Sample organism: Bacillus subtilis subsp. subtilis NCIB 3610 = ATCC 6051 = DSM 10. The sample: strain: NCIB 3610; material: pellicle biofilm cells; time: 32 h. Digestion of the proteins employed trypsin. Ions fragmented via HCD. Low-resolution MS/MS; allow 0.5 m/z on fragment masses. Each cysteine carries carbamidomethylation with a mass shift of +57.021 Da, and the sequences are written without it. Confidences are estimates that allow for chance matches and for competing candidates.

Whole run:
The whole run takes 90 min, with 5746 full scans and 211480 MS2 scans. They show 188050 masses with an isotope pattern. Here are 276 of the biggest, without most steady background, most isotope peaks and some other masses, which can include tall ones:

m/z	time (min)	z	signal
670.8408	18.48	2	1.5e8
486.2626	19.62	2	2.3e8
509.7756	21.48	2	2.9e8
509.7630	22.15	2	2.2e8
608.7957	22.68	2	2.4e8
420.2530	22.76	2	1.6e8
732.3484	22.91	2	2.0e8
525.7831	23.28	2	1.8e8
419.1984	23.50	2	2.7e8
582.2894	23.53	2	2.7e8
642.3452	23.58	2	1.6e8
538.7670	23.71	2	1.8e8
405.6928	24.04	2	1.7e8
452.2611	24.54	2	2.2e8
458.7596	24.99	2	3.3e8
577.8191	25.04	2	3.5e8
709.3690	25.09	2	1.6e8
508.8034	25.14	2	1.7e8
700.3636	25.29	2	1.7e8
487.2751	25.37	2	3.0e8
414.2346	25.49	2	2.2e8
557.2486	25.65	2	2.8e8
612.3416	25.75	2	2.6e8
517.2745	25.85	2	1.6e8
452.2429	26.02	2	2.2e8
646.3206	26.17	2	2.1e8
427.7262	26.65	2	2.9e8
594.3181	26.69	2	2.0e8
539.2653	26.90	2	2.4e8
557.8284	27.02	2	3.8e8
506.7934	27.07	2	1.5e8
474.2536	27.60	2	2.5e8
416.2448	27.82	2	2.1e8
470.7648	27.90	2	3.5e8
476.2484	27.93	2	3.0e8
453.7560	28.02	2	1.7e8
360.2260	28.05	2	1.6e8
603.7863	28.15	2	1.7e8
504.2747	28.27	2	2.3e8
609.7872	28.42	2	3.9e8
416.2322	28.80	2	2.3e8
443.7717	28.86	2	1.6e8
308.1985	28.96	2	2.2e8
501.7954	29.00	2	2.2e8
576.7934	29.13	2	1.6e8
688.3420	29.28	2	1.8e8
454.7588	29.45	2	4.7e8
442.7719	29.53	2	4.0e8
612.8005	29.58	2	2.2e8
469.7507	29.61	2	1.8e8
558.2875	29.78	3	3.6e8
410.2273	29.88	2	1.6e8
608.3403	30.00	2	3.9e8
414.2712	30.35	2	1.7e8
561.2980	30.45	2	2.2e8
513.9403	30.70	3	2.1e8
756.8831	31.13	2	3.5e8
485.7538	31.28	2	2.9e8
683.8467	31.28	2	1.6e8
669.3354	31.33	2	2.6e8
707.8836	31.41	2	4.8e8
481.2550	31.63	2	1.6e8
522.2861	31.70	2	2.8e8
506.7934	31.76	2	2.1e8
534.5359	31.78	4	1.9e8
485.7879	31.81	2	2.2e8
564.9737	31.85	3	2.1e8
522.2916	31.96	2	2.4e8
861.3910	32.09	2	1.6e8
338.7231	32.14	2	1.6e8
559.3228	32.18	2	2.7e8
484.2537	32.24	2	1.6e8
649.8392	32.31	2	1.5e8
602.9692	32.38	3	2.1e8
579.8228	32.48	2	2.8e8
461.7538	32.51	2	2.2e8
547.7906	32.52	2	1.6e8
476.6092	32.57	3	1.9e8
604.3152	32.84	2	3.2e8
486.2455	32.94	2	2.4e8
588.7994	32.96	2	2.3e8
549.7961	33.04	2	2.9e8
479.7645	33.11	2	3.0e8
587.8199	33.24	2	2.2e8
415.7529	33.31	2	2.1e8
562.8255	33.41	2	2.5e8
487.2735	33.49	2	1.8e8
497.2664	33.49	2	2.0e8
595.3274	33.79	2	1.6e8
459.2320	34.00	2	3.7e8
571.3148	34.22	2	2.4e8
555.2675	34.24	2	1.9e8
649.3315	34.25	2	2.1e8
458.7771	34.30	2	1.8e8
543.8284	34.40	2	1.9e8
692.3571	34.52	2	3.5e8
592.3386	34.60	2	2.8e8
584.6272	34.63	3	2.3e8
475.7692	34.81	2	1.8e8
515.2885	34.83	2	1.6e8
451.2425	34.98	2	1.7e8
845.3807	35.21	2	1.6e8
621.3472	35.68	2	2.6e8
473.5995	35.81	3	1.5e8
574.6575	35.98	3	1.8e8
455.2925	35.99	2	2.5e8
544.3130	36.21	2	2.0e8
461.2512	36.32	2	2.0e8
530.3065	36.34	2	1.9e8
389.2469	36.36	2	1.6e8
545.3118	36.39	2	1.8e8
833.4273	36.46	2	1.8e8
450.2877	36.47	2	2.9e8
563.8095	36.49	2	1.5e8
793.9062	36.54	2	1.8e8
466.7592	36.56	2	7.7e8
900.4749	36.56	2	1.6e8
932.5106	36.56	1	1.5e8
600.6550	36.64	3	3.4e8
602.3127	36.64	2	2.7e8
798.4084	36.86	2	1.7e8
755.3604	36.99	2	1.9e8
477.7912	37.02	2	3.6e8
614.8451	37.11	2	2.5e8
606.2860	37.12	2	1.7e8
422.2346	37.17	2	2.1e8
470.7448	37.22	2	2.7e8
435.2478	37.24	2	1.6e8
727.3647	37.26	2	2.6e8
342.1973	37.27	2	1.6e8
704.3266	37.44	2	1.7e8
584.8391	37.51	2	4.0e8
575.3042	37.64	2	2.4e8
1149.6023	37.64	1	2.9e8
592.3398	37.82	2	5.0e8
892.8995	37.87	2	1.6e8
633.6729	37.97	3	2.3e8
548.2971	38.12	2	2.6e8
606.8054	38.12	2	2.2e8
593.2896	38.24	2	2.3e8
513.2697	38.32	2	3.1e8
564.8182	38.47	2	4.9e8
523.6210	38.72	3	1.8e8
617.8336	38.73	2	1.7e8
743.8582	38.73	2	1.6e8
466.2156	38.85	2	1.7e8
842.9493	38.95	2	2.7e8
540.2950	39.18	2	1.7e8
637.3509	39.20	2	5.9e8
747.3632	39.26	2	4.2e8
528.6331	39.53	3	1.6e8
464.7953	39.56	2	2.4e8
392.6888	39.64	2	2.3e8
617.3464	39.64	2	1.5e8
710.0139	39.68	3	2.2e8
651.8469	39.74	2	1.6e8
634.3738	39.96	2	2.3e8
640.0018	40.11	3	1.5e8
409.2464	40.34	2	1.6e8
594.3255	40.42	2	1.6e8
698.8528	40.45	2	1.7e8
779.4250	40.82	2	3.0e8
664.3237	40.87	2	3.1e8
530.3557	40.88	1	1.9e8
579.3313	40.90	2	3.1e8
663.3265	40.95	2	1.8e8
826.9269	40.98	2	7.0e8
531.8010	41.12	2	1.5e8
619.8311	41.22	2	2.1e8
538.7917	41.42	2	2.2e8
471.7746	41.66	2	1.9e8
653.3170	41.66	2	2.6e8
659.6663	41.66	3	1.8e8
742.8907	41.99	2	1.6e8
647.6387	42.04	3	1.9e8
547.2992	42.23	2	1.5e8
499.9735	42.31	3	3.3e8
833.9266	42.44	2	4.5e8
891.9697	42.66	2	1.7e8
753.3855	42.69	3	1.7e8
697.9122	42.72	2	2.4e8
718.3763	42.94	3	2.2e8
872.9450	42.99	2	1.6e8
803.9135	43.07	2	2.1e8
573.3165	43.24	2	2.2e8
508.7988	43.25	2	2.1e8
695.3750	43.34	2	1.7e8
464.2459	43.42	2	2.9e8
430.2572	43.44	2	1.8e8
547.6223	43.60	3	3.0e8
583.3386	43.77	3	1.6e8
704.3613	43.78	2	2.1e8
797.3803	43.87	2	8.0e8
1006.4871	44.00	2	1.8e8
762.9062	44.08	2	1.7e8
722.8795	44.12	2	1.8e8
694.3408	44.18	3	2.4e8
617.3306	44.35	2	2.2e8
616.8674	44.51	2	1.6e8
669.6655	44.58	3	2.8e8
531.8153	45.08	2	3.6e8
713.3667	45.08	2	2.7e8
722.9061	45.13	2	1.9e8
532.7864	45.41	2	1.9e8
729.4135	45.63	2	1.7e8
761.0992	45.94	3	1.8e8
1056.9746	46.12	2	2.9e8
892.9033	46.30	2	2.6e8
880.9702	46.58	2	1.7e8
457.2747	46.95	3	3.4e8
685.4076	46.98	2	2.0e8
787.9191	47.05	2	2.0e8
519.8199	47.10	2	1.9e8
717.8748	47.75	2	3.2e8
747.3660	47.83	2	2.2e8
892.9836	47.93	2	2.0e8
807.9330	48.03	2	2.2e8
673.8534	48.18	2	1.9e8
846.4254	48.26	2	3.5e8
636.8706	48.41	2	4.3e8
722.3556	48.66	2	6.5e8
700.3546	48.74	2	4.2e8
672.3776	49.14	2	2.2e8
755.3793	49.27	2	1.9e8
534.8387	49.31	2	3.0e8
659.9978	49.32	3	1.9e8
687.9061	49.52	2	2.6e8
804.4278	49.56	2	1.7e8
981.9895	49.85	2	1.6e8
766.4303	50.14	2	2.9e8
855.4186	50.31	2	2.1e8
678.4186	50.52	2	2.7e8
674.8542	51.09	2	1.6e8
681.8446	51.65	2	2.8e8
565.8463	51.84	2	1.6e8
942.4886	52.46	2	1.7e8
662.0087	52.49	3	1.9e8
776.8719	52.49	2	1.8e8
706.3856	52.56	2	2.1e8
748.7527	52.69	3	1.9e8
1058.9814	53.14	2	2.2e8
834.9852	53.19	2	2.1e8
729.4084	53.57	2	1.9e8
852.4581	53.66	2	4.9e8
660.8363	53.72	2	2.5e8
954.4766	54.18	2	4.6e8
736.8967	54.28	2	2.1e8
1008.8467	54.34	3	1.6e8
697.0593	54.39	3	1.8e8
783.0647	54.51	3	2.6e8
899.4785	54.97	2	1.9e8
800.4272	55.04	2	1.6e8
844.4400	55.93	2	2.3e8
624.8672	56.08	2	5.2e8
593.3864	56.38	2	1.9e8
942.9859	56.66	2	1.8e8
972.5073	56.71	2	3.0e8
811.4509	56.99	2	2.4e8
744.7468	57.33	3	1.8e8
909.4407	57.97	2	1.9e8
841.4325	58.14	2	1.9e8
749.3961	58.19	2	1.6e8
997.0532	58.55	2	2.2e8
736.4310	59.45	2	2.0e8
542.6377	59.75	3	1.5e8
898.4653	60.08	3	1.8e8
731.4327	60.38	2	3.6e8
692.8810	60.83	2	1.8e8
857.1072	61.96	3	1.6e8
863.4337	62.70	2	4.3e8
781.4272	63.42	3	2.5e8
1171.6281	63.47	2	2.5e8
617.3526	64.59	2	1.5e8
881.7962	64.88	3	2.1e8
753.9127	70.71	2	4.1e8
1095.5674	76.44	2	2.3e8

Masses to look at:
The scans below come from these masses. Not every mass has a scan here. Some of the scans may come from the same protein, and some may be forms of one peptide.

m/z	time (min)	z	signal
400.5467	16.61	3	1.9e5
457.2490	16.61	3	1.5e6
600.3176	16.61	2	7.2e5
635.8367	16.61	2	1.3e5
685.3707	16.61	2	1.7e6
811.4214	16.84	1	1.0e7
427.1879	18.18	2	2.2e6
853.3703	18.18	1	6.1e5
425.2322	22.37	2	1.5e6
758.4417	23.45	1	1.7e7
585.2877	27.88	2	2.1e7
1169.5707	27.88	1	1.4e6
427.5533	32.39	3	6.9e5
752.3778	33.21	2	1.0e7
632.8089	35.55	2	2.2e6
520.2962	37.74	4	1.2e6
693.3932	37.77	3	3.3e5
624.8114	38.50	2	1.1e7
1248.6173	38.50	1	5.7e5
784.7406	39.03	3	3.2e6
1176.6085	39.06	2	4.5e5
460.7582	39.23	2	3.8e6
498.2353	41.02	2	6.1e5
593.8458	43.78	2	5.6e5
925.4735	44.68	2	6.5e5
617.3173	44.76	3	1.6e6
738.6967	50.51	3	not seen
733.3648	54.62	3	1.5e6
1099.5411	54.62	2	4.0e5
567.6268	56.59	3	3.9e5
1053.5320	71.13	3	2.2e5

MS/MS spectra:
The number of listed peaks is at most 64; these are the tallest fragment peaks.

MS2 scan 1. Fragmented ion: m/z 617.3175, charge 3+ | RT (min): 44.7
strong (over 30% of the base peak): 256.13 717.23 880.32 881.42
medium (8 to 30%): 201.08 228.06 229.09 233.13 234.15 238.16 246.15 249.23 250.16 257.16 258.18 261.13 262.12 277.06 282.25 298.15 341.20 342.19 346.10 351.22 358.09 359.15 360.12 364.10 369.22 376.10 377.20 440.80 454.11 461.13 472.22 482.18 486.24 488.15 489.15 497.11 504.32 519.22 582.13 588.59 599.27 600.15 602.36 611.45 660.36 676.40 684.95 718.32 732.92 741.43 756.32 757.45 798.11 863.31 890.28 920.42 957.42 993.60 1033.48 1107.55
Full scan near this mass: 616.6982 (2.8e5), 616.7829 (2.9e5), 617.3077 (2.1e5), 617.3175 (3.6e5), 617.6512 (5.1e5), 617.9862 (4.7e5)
Matched peaks: 228.06 a3 or y2-H2O | 229.09 y2-NH3 | 246.15 y2 | 249.23 y4++ | 256.13 b3 | 351.22 b4-H2O | 369.22 b4 | 440.80 y7++ | 482.18 b5 | 497.11 y4 or y8++ | 660.36 y5 | 684.95 y11++ | 717.23 y6 | 718.32 y6 M+1 | 741.43 y12++ | 798.11 y13++ | 863.31 y7-NH3 | 880.32 y7 | 881.42 y7 M+1 | 993.60 y8 | 1107.55 y9
Proposed peptide: SPALLFNNIYGYHNAR (99%)
Source protein: Phenolic acid decarboxylase (bsdC, P94405)

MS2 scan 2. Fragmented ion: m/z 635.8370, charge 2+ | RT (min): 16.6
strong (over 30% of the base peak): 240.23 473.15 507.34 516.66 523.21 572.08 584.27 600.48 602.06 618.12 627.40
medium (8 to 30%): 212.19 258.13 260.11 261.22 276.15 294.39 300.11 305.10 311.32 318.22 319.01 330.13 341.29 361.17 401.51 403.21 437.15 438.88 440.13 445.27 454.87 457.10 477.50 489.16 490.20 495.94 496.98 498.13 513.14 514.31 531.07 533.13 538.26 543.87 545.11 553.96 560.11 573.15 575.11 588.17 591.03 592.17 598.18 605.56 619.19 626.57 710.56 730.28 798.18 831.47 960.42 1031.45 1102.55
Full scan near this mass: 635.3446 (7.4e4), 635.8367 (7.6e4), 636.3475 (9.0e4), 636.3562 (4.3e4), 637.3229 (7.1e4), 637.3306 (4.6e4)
Matched peaks: 212.19 a3 | 240.23 b3 | 440.13 b5 | 473.15 y4 | 516.66 y9++ | 523.21 b6-H2O | 584.27 y5-H2O | 600.48 y11++ | 602.06 y5 | 730.28 y6 | 798.18 b8 | 831.47 y7 | 960.42 y8 | 1031.45 y9 | 1102.55 y10
Proposed peptide: APAAETKEPQTK (99%)
Source protein: Stage VI sporulation protein D (spoVID, P37963)

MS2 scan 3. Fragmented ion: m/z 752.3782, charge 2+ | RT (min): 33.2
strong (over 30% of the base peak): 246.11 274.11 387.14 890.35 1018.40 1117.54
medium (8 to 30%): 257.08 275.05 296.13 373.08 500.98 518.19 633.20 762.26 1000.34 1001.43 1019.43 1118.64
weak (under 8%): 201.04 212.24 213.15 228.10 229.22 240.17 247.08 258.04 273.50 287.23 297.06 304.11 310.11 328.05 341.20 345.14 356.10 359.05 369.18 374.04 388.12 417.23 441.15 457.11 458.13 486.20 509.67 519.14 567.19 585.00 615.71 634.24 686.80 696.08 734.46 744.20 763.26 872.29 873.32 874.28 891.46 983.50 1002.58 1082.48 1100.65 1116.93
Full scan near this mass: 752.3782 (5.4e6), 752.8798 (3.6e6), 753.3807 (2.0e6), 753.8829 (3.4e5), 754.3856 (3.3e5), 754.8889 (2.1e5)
Matched peaks: 246.11 a2 | 274.11 b2 | 304.11 y2 | 373.08 y6-H2O++ or y6-NH3++ | 387.14 b3 | 388.12 b3 M+1 | 417.23 y3 | 458.13 a4 | 486.20 b4 | 509.67 y8++ | 518.19 y4 | 519.14 y4 M+1 | 615.71 y10++ | 633.20 y5 | 634.24 y5 M+1 | 744.20 y6-H2O | 762.26 y6 | 763.26 y6 M+1 | 872.29 y7-H2O | 873.32 y7-NH3 | 874.28 y7-NH3 M+1 | 890.35 y7 | 891.46 y7 M+1 | 1000.34 y8-H2O | 1001.43 y8-NH3 | 1002.58 y8-NH3 M+1 | 1018.40 y8 | 1019.43 y8 M+1 | 1117.54 y9 | 1118.64 y9 M+1
Proposed peptide: ICIVQQEDTIER (99%)
Source protein: Stage VI sporulation protein D (spoVID, P37963)

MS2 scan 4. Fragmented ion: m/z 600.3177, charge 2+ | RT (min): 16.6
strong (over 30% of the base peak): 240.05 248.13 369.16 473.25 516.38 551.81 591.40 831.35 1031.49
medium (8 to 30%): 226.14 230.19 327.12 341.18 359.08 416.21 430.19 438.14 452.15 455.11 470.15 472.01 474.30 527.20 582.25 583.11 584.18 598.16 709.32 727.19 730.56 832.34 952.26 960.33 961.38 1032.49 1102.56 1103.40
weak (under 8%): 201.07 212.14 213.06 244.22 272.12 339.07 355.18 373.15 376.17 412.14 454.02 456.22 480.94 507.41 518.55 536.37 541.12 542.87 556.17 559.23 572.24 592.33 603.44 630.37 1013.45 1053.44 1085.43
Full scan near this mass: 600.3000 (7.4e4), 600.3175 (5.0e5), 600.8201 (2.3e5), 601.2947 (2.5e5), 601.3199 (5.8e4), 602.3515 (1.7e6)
Against scan 2, this peptide measures about 71.04 Da lighter. The two peak together, so the shorter may have broken off the longer in the ion source. Shared peaks include that scan's y4, y7, y8, y9, y9++ and y10. Moved by the same mass: that scan's b5 to 369.16 (b4 here), b8 to 727.19 (b7 here).
Matched peaks: 212.14 a3 | 230.19 y2-H2O | 240.05 b3 | 248.13 y2 | 341.18 a4 | 359.08 y3-NH3 | 369.16 b4 | 376.17 y3 | 416.21 y7++ | 452.15 b5-H2O | 470.15 b5 | 473.25 y4 | 474.30 y4 M+1 | 480.94 y8++ | 516.38 y9++ | 527.20 b10++ | 551.81 y10++ | 591.40 parent-H2O++ | 598.16 b6 | 709.32 b7-H2O | 727.19 b7 | 831.35 y7 | 832.34 y7 M+1 | 960.33 y8 | 961.38 y8 M+1 | 1013.45 y9-H2O | 1031.49 y9 | 1032.49 y9 M+1 | 1053.44 b10 | 1085.43 y10-NH3 | 1102.56 y10 | 1103.40 y10 M+1
Proposed peptide: PAAETKEPQTK (99%)
Source protein: Stage VI sporulation protein D (spoVID, P37963)

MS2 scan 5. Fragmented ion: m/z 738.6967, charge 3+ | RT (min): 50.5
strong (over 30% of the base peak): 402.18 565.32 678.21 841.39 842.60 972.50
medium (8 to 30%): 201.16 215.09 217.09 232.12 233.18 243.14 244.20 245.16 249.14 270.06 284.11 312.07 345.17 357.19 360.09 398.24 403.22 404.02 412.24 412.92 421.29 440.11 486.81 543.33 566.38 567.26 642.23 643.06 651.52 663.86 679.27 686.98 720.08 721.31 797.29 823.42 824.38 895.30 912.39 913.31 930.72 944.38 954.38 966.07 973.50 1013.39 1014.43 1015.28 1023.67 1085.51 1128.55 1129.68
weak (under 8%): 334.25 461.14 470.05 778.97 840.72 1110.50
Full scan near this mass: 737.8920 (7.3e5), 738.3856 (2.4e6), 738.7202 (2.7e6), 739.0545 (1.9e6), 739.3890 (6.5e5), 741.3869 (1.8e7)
Matched peaks: 244.20 y2 | 402.18 a4 | 412.24 b4-H2O or y7++ | 543.33 y5-H2O | 642.23 b6 | 823.42 y7 | 824.38 y7 M+1 | 912.39 b17++ | 972.50 b9 | 973.50 b9 M+1
Proposed peptide: IAMNVIGSWPNHAMMLGM[Oxidation]PK (35%); alternatively IAMNVIGSWPNHAM[Oxidation]MLGMPK (25%); alternatively IAMNVIGSWPNHAMM[Oxidation]LGMPK (25%)
Source protein: Phenolic acid decarboxylase (bsdC, P94405)

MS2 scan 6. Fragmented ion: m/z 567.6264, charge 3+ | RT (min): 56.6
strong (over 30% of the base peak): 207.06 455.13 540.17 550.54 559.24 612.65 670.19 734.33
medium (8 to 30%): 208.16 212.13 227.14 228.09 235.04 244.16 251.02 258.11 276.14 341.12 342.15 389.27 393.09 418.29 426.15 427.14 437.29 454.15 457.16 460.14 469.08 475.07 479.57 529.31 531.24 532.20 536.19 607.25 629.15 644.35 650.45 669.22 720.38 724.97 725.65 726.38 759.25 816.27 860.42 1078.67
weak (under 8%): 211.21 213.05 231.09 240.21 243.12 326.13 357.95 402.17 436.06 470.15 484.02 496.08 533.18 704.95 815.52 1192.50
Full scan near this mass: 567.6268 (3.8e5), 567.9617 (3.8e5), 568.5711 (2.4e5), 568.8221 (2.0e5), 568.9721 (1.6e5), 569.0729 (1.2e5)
Matched peaks: 207.06 a2 | 235.04 b2 | 258.11 y2-H2O | 276.14 y2 | 389.27 y3 | 460.14 y4 or b4-H2O | 529.31 b8++ | 531.24 y5 | 607.25 b5-H2O | 612.65 y10++ | 644.35 y6 | 670.19 y11++ | 724.97 y12-H2O++ | 734.33 y12++ | 815.52 y13++
Proposed peptide: AYQDFREFLAALEK (99%)
Source protein: Phenolic acid decarboxylase (bsdC, P94405)

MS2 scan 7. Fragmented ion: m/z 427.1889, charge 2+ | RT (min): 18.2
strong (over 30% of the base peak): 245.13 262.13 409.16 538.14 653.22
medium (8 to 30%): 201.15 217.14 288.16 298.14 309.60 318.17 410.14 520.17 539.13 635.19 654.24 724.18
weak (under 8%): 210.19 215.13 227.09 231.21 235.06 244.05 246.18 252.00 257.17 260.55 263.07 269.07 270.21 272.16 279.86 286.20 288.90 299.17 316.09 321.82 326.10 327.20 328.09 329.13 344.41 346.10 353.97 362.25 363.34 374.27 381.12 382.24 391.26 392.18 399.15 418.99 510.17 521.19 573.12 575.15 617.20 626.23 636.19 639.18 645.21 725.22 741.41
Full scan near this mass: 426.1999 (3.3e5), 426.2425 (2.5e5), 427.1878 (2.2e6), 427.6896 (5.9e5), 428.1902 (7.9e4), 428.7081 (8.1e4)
Matched peaks: 201.15 b2 | 244.05 y2-H2O | 245.13 y2-NH3 | 262.13 y2 | 288.16 a3 | 298.14 b3-H2O | 318.17 y5-H2O++ | 392.18 y3-NH3 | 409.16 y3 | 410.14 y3 M+1 | 520.17 y4-H2O | 538.14 y4 | 539.13 y4 M+1 | 635.19 y5-H2O | 653.22 y5 | 654.24 y5 M+1 | 724.18 y6 | 725.22 y6 M+1
Proposed peptide: EADEFSR (99%)
Source protein: Stage VI sporulation protein D (spoVID, P37963)

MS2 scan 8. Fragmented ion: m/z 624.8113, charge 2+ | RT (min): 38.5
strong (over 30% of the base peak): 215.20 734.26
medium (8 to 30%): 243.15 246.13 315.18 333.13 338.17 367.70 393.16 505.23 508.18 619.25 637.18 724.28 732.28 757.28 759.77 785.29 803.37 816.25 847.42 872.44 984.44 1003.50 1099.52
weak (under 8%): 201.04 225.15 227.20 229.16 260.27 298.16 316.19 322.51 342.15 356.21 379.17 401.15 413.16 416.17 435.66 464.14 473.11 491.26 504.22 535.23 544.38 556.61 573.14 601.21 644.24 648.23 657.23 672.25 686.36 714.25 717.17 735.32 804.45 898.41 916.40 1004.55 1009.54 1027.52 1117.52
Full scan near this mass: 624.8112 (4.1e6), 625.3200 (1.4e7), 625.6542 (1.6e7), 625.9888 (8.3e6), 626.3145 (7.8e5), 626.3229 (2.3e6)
Matched peaks: 229.16 b2-NH3 | 243.15 y2-NH3 | 246.13 b2 | 260.27 y2 | 315.18 b3-H2O | 333.13 b3 | 393.16 y7-H2O++ | 504.22 y4 | 601.21 y5-H2O | 619.25 y5 | 714.25 y6-H2O | 732.28 y6 | 785.29 y7-H2O | 803.37 y7 | 804.45 y7 M+1 | 898.41 y8-H2O | 916.40 y8 | 1003.50 y9 | 1004.55 y9 M+1 | 1099.52 y10-H2O | 1117.52 y10
Proposed peptide: MNSLALDDELK (99%)
Source protein: Stage VI sporulation protein D (spoVID, P37963)

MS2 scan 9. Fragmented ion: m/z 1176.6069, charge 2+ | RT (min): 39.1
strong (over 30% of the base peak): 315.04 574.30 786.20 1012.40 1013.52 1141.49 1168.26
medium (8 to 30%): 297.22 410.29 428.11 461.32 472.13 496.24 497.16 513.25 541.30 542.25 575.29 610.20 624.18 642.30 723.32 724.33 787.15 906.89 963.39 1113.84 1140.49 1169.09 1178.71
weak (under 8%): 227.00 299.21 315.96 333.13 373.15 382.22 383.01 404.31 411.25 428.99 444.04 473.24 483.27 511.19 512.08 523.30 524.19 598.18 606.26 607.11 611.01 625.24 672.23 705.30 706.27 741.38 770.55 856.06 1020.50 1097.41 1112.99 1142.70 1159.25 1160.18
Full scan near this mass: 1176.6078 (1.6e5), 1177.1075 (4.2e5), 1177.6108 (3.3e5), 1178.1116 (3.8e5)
Matched peaks: 315.04 b3 | 333.13 y3 | 428.11 b4 | 428.99 b4 M+1 | 444.04 y5-NH3 | 461.32 y5 | 513.25 a5 | 523.30 b5-H2O | 541.30 b5 | 574.30 y6 | 575.29 y6 M+1 | 624.18 b6-H2O | 642.30 b6 | 672.23 y7-NH3 | 723.32 b7-H2O | 741.38 b7 | 786.20 y8 | 906.89 y17++ | 963.39 y18++ | 1012.40 y10 | 1140.49 y11
Proposed peptide: EGQLLTVNEEVKPEPDLGASAR (99%)
Source protein: Phenolic acid decarboxylase (bsdC, P94405)

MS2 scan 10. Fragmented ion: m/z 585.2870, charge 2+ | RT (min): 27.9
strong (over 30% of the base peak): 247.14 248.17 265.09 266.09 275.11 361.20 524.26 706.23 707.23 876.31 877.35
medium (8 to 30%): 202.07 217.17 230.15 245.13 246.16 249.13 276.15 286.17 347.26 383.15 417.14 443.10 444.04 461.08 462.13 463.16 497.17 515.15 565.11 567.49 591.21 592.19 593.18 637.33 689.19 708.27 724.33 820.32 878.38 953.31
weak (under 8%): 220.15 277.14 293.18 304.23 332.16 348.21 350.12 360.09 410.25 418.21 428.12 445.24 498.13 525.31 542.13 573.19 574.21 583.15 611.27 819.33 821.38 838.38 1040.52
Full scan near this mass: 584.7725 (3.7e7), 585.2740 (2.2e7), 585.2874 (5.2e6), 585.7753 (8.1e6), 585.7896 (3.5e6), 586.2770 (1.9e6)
Matched peaks: 217.17 b2 | 230.15 y2-H2O | 332.16 b3 | 361.20 y3 | 428.12 b4-H2O | 515.15 b5-H2O | 524.26 y4 | 525.31 y4 M+1 | 637.33 y5 | 724.33 y6 | 838.38 y7 | 953.31 y8 | 1040.52 y9
Proposed peptide: ESDNSLYLTK (99%)
Source protein: Stage VI sporulation protein D (spoVID, P37963)

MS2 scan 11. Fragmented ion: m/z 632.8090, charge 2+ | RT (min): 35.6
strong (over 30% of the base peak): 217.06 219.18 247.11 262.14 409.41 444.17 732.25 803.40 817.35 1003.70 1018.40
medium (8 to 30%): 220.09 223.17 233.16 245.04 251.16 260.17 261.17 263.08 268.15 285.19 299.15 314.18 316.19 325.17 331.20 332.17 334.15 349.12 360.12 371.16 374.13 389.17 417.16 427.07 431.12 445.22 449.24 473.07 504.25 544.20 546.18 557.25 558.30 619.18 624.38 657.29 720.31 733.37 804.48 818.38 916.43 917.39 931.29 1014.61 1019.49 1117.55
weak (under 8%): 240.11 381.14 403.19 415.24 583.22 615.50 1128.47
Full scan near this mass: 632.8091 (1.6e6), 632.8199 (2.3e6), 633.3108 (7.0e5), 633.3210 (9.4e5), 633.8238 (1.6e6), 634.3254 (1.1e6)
Compared with scan 8, this peptide measures about 16.00 Da heavier. The peaks in common include scan 8's y2, y4, y5, y6, y7, y8, y9 and y10. Shifted by that mass: scan 8's b2 to 262.14, b3 to 349.12.
Matched peaks: 245.04 b2-NH3 | 260.17 y2 | 262.14 b2 | 331.20 b3-H2O | 349.12 b3 | 371.16 y3-H2O | 389.17 y3 | 444.17 b4-H2O | 504.25 y4 | 619.18 y5 | 732.25 y6 | 733.37 y6 M+1 | 803.40 y7 | 804.48 y7 M+1 | 916.43 y8 | 917.39 y8 M+1 | 1003.70 y9 | 1117.55 y10
Proposed peptide: M[Oxidation]NSLALDDELK (99%)
Source protein: Stage VI sporulation protein D (spoVID, P37963)

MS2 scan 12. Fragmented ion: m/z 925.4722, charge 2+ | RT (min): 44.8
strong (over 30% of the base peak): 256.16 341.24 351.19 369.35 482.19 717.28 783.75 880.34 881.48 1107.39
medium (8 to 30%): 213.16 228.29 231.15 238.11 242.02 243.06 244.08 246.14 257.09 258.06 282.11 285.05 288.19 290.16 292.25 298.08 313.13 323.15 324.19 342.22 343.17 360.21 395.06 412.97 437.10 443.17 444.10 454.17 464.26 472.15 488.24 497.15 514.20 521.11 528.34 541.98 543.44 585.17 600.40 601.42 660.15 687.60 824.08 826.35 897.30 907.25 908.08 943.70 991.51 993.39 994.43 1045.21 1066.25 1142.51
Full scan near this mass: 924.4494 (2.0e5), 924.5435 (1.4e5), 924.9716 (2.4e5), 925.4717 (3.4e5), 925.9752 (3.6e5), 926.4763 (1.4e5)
Same neutral mass as scan 1, in a different charge state and at about the same time. Shared peaks include scan 1's b3, b5, y2, y5, y6, y7, y8 and y9.
Matched peaks: 238.11 b3-H2O | 246.14 y2 | 256.16 b3 | 341.24 a4 | 351.19 b4-H2O | 360.21 y3 | 454.17 a5 | 464.26 b5-H2O | 482.19 b5 | 497.15 y4 | 660.15 y5 | 717.28 y6 | 880.34 y7 | 881.48 y7 M+1 | 993.39 y8 | 994.43 y8 M+1 | 1107.39 y9
Proposed peptide: SPALLFNNIYGYHNAR (99%)
Source protein: Phenolic acid decarboxylase (bsdC, P94405)

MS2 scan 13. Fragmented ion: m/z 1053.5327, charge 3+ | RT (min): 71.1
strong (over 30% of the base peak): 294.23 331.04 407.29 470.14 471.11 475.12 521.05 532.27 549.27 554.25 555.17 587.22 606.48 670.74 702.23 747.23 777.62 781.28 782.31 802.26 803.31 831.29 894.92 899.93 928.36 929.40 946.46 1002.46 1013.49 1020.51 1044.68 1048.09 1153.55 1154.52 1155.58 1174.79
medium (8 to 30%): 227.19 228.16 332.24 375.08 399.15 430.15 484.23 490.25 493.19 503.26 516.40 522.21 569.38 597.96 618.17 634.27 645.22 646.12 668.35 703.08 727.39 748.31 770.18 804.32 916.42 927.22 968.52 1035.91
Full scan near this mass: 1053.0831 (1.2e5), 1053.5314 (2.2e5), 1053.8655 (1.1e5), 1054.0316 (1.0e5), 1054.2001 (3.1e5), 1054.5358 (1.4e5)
Matched peaks: 294.23 b5++ | 516.40 b4 | 532.27 y4 | 549.27 b9++ | 587.22 b5 | 606.48 b10++ | 645.22 y5 | 670.74 b11++ | 727.39 b12++ | 777.62 b13++ | 831.29 b7 | 899.93 b15++ | 968.52 b8 | 1013.49 b17++ | 1020.51 y8
Proposed peptide: REETAPFHENEITEDINLFDILPLFR (99%)
Source protein: Phenolic acid decarboxylase (bsdC, P94405)

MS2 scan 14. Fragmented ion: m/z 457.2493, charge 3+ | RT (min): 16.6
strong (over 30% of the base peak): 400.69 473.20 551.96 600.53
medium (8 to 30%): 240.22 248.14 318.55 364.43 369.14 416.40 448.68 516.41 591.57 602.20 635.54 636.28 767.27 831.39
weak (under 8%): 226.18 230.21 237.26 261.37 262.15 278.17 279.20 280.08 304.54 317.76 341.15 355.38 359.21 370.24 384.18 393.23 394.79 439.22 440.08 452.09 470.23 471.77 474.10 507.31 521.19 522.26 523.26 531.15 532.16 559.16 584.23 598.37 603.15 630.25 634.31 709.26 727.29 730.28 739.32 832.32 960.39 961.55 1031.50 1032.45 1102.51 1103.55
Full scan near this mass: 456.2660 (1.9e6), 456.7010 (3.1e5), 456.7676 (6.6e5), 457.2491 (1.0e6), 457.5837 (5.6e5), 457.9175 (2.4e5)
Against scan 2, the neutral mass is about 99.07 Da heavier. The two peak together, so the shorter may have broken off the longer in the ion source. Recurring here: scan 2's y5, y6, y7, y8, y9, y9++, y10 and y11++.
Matched peaks: 240.22 a3 | 248.14 y2 | 400.69 y11+++ | 416.40 y7++ | 473.20 y4 | 474.10 y4 M+1 | 516.41 y9++ | 521.19 b6-H2O | 551.96 y10++ | 584.23 y5-H2O | 600.53 y11++ | 602.20 y5 | 603.15 y5 M+1 | 636.28 y12++ | 730.28 y6 | 831.39 y7 | 832.32 y7 M+1 | 960.39 y8 | 961.55 y8 M+1 | 1031.50 y9 | 1032.45 y9 M+1 | 1102.51 y10 | 1103.55 y10 M+1
Proposed peptide: VAPAAETKEPQTK (99%)
Source protein: Stage VI sporulation protein D (spoVID, P37963)

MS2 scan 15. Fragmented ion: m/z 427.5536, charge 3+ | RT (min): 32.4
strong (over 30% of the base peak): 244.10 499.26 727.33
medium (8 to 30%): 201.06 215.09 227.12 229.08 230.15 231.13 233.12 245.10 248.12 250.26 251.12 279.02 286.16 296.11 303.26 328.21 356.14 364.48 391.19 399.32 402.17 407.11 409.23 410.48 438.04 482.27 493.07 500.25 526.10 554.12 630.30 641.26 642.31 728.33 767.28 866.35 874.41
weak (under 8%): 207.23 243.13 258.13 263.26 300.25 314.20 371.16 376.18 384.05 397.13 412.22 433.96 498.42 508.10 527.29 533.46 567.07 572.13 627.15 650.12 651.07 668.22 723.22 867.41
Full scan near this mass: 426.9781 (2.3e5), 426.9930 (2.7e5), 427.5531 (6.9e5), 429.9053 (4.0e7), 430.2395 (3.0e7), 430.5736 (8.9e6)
Matched peaks: 250.26 y4++ | 251.12 a2 | 279.02 b2 | 286.16 y2-NH3 | 303.26 y2 | 364.48 y6++ | 402.17 y3 | 407.11 b3 | 482.27 y4-NH3 | 499.26 y4 | 500.25 y4 M+1 | 554.12 b4 | 630.30 y5 | 651.07 b5 | 727.33 y6 | 728.33 y6 M+1 | 874.41 y7
Proposed peptide: YDQFPMPVKR (99%)
Source protein: Phenolic acid decarboxylase (bsdC, P94405)

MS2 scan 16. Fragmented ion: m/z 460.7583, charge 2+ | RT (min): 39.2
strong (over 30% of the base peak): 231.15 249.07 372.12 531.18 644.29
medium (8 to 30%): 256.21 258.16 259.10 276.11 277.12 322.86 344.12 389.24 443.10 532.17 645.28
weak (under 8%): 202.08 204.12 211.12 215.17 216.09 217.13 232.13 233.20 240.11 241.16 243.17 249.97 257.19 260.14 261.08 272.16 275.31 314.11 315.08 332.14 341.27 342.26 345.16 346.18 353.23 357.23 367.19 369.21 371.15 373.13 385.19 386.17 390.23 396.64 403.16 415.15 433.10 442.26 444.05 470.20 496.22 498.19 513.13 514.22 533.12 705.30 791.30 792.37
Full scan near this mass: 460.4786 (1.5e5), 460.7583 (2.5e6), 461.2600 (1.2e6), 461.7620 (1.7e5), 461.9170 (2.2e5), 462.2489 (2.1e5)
Compared with scan 6, the neutral mass is about 780.36 Da lighter. Recurring here: scan 6's y2, y3, y5 and y6.
Matched peaks: 249.07 a2 | 258.16 y2-H2O | 276.11 y2 | 322.86 y6++ | 372.12 b3-H2O | 389.24 y3 | 443.10 b4-H2O or y4-NH3 | 513.13 y5-H2O | 531.18 y5 | 644.29 y6 | 791.30 y7 | 792.37 y7 M+1
Proposed peptide: EFLAALEK (99%)
Source protein: Phenolic acid decarboxylase (bsdC, P94405)

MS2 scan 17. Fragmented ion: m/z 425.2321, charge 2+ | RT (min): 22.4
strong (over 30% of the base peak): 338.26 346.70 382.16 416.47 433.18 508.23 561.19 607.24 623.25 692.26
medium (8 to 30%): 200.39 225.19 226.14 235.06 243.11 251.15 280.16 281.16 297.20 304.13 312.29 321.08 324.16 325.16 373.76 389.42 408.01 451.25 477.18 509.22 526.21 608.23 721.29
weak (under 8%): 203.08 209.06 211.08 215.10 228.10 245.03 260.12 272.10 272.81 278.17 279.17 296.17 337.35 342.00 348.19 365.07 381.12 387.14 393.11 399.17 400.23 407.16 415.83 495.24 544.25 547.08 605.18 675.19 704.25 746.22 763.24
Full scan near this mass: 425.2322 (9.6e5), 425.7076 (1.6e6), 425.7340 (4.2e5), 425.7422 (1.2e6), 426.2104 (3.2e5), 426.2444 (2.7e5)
Matched peaks: 215.10 a2 | 225.19 b2-H2O | 243.11 b2 | 304.13 y5++ | 321.08 y2-NH3 | 324.16 b3-H2O | 325.16 b3-NH3 | 338.26 y2 | 342.00 b3 | 381.12 b4-H2O | 399.17 b4 | 416.47 parent-H2O++ | 433.18 y3-H2O | 451.25 y3 | 495.24 b5-NH3 | 508.23 y4 | 509.22 y4 M+1 | 607.24 y5 | 608.23 y5 M+1 | 675.19 b6 | 704.25 y6-NH3 | 721.29 y6
Proposed peptide: QNVGIYR (99%)
Source protein: Phenolic acid decarboxylase (bsdC, P94405)

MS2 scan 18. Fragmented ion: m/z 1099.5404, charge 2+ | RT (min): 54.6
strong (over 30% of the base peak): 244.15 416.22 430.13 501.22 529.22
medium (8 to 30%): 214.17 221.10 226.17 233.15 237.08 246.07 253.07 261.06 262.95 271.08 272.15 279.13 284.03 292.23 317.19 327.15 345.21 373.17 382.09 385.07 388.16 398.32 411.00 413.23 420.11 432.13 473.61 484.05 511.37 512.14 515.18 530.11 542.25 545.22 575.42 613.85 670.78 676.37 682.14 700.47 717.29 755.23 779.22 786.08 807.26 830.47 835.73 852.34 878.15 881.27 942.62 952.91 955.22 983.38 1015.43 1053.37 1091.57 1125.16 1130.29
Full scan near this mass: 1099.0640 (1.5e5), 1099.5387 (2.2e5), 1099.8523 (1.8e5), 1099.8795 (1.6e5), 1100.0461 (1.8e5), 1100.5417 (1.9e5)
Matched peaks: 244.15 y2 | 430.13 b4 | 432.13 y4 | 501.22 a5 | 529.22 b5 | 530.11 b5 M+1 | 545.22 y5 | 613.85 y11++ | 676.37 y6 | 807.26 y7 | 1015.43 y9
Proposed peptide: IAMNVIGSWPNHAMMLGMPK (99%)
Source protein: Phenolic acid decarboxylase (bsdC, P94405)

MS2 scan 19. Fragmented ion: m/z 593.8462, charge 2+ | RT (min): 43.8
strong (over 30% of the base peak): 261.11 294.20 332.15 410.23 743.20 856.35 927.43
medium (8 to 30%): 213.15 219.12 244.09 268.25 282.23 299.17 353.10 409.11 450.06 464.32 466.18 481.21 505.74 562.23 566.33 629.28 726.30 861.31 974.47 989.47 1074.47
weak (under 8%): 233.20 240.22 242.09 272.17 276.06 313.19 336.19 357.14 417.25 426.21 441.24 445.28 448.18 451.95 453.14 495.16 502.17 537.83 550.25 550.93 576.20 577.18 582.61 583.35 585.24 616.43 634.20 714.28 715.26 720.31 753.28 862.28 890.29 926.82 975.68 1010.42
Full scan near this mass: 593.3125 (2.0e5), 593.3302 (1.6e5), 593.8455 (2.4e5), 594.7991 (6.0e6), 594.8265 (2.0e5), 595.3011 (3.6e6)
Matched peaks: 213.15 b2 | 242.09 y2-H2O | 357.14 y3 | 445.28 a4 | 583.35 y5-NH3 | 714.28 y6 | 861.31 y7 | 862.28 y7 M+1 | 927.43 b8 | 974.47 y8
Proposed peptide: VLIFNNEPLK (75%)
Source protein: Uncharacterized HTH-type transcriptional regulator YuzN (yuzN, C0H3Q8), if the peptide is right

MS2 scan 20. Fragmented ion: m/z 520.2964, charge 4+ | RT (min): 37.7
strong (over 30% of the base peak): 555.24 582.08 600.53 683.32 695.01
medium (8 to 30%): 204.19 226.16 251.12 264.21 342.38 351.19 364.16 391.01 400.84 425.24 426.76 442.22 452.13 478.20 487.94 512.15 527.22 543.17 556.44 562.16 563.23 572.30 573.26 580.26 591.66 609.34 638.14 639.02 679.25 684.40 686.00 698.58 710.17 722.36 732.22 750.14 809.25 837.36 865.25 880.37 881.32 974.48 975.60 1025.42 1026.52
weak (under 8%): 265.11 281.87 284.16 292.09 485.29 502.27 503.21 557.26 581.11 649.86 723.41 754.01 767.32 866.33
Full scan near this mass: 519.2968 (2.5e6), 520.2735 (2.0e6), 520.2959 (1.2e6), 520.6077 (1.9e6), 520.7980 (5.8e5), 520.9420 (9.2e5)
Matched peaks: 342.38 b6++ | 391.01 b7++ | 400.84 y10+++ | 425.24 y3 | 442.22 b4 | 487.94 y8++ | 555.24 b5 | 556.44 b5 M+1 | 600.53 y10++ | 609.34 y5 | 649.86 y11++ | 679.25 b12++ | 683.32 b6 | 684.40 b6 M+1 | 698.58 y12++ | 722.36 y6 | 837.36 y7 | 974.48 y8 | 975.60 y8 M+1
Proposed peptide: DRLGIQPVPQHDIAIHLR (99%)
Source protein: Phenolic acid decarboxylase (bsdC, P94405)

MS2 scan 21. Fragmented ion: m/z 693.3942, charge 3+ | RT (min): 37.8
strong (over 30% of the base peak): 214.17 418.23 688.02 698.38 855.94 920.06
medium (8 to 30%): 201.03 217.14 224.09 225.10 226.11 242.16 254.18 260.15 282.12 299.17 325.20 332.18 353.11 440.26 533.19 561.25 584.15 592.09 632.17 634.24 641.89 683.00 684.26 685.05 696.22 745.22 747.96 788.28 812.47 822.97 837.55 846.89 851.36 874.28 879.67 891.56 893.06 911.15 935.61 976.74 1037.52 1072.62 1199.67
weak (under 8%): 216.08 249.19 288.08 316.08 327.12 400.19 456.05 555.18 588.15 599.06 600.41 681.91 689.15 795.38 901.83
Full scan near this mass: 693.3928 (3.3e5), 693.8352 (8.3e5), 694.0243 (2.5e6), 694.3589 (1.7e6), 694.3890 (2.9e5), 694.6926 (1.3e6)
Same neutral mass as scan 20, at another charge and at about the same time. The peaks in common include that scan's b5, y7, y10++ and y12++.
Matched peaks: 254.18 b2-H2O | 288.08 y2 | 440.26 b8++ | 555.18 b5 | 600.41 y10++ | 698.38 y12++ | 837.55 y7 | 879.67 b8 | 976.74 b9 | 1199.67 y10
Proposed peptide: DRLGIQPVPQHDIAIHLR (90%)
Source protein: Phenolic acid decarboxylase (bsdC, P94405)

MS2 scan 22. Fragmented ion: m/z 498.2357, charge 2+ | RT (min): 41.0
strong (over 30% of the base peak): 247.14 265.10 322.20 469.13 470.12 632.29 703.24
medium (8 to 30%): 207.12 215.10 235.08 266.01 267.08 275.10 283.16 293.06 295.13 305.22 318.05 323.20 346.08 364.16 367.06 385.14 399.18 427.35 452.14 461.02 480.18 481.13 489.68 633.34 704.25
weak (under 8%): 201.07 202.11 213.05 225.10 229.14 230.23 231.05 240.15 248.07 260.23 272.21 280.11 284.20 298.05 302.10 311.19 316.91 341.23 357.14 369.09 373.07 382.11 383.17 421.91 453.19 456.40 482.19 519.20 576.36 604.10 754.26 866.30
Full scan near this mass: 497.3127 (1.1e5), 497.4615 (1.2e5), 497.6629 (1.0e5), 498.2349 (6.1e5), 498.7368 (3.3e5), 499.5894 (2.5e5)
Matched peaks: 265.10 a2 | 275.10 b2-H2O | 293.06 b2 | 322.20 y2 | 346.08 b3-H2O | 364.16 b3 | 452.14 y3-NH3 | 469.13 y3 | 470.12 y3 M+1 | 632.29 y4 | 633.34 y4 M+1 | 703.24 y5 | 704.25 y5 M+1 | 866.30 y6
Proposed peptide: EYAYFFR (99%)
Source protein: Stress response protein YkoL (ykoL, O34763)

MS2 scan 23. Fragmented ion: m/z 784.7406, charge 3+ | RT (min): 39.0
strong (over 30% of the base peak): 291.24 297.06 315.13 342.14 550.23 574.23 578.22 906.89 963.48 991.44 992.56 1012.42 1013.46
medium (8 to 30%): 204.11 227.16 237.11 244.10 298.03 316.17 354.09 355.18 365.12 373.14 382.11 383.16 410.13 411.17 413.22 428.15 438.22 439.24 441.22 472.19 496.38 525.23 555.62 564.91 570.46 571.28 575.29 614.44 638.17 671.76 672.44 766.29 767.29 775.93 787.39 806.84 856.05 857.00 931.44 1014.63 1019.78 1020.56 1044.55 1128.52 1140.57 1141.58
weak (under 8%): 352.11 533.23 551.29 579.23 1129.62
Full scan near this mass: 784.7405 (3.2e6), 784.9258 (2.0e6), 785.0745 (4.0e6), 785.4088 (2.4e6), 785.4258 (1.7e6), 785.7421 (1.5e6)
The same neutral mass as scan 9, in a different charge state and at about the same time. The peaks in common include that scan's b3, b4, y6, y10, y11, y17++ and y18++.
Matched peaks: 297.06 b3-H2O | 315.13 b3 | 410.13 b4-H2O | 428.15 b4 | 574.23 y6 | 575.29 y6 M+1 | 806.84 y15++ | 856.05 y16++ | 906.89 y17++ | 963.48 y18++ | 1012.42 y10 | 1013.46 y10 M+1 | 1019.78 y19++ | 1140.57 y11 | 1141.58 y11 M+1
Proposed peptide: EGQLLTVNEEVKPEPDLGASAR (90%)
Source protein: Phenolic acid decarboxylase (bsdC, P94405)

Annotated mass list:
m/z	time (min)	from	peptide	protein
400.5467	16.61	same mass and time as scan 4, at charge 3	PAAETKEPQTK	spoVID
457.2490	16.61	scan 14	VAPAAETKEPQTK	spoVID
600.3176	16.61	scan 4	PAAETKEPQTK	spoVID
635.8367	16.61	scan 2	APAAETKEPQTK	spoVID
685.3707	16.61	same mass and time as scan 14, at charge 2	VAPAAETKEPQTK	spoVID
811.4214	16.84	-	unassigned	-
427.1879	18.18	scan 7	EADEFSR	spoVID
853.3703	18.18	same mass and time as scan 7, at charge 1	EADEFSR	spoVID
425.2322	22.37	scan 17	QNVGIYR	bsdC
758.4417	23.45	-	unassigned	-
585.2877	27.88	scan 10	ESDNSLYLTK	spoVID
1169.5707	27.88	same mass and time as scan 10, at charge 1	ESDNSLYLTK	spoVID
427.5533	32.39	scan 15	YDQFPMPVKR	bsdC
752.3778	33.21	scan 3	ICIVQQEDTIER	spoVID
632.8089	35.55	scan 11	M[Oxidation]NSLALDDELK	spoVID
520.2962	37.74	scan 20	DRLGIQPVPQHDIAIHLR	bsdC
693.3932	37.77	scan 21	DRLGIQPVPQHDIAIHLR	bsdC
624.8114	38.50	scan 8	MNSLALDDELK	spoVID
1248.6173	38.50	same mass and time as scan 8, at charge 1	MNSLALDDELK	spoVID
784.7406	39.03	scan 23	EGQLLTVNEEVKPEPDLGASAR	bsdC
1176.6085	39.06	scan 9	EGQLLTVNEEVKPEPDLGASAR	bsdC
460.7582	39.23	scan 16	EFLAALEK	bsdC
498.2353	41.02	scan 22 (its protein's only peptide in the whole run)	EYAYFFR	ykoL (rests on one peptide)
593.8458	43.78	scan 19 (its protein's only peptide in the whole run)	VLIFNNEPLK (uncertain)	yuzN, if the peptide is right (rests on one peptide)
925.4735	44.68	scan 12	SPALLFNNIYGYHNAR	bsdC
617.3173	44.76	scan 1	SPALLFNNIYGYHNAR	bsdC
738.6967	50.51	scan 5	IAMNVIGSWPNHAMMLGM[Oxidation]PK (site uncertain)	bsdC
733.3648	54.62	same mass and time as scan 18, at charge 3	IAMNVIGSWPNHAMMLGMPK	bsdC
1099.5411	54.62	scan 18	IAMNVIGSWPNHAMMLGMPK	bsdC
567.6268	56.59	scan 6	AYQDFREFLAALEK	bsdC
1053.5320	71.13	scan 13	REETAPFHENEITEDINLFDILPLFR	bsdC

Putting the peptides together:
- Scans 1, 5, 6, 9, 12, 13, 15, 16, 17, 18, 20, 21 and 23: 9 peptides of Phenolic acid decarboxylase (bsdC, P94405). These scans cover residues 2-37, 46-81, 96-130, 159-165 and 172-189 of its 473 residues.
- Scans 2, 3, 4, 7, 8, 10, 11 and 14: 7 peptides of Stage VI sporulation protein D (spoVID, P37963). These scans cover residues 488-510, 515-521, 524-535 and 550-560 of its 575 residues.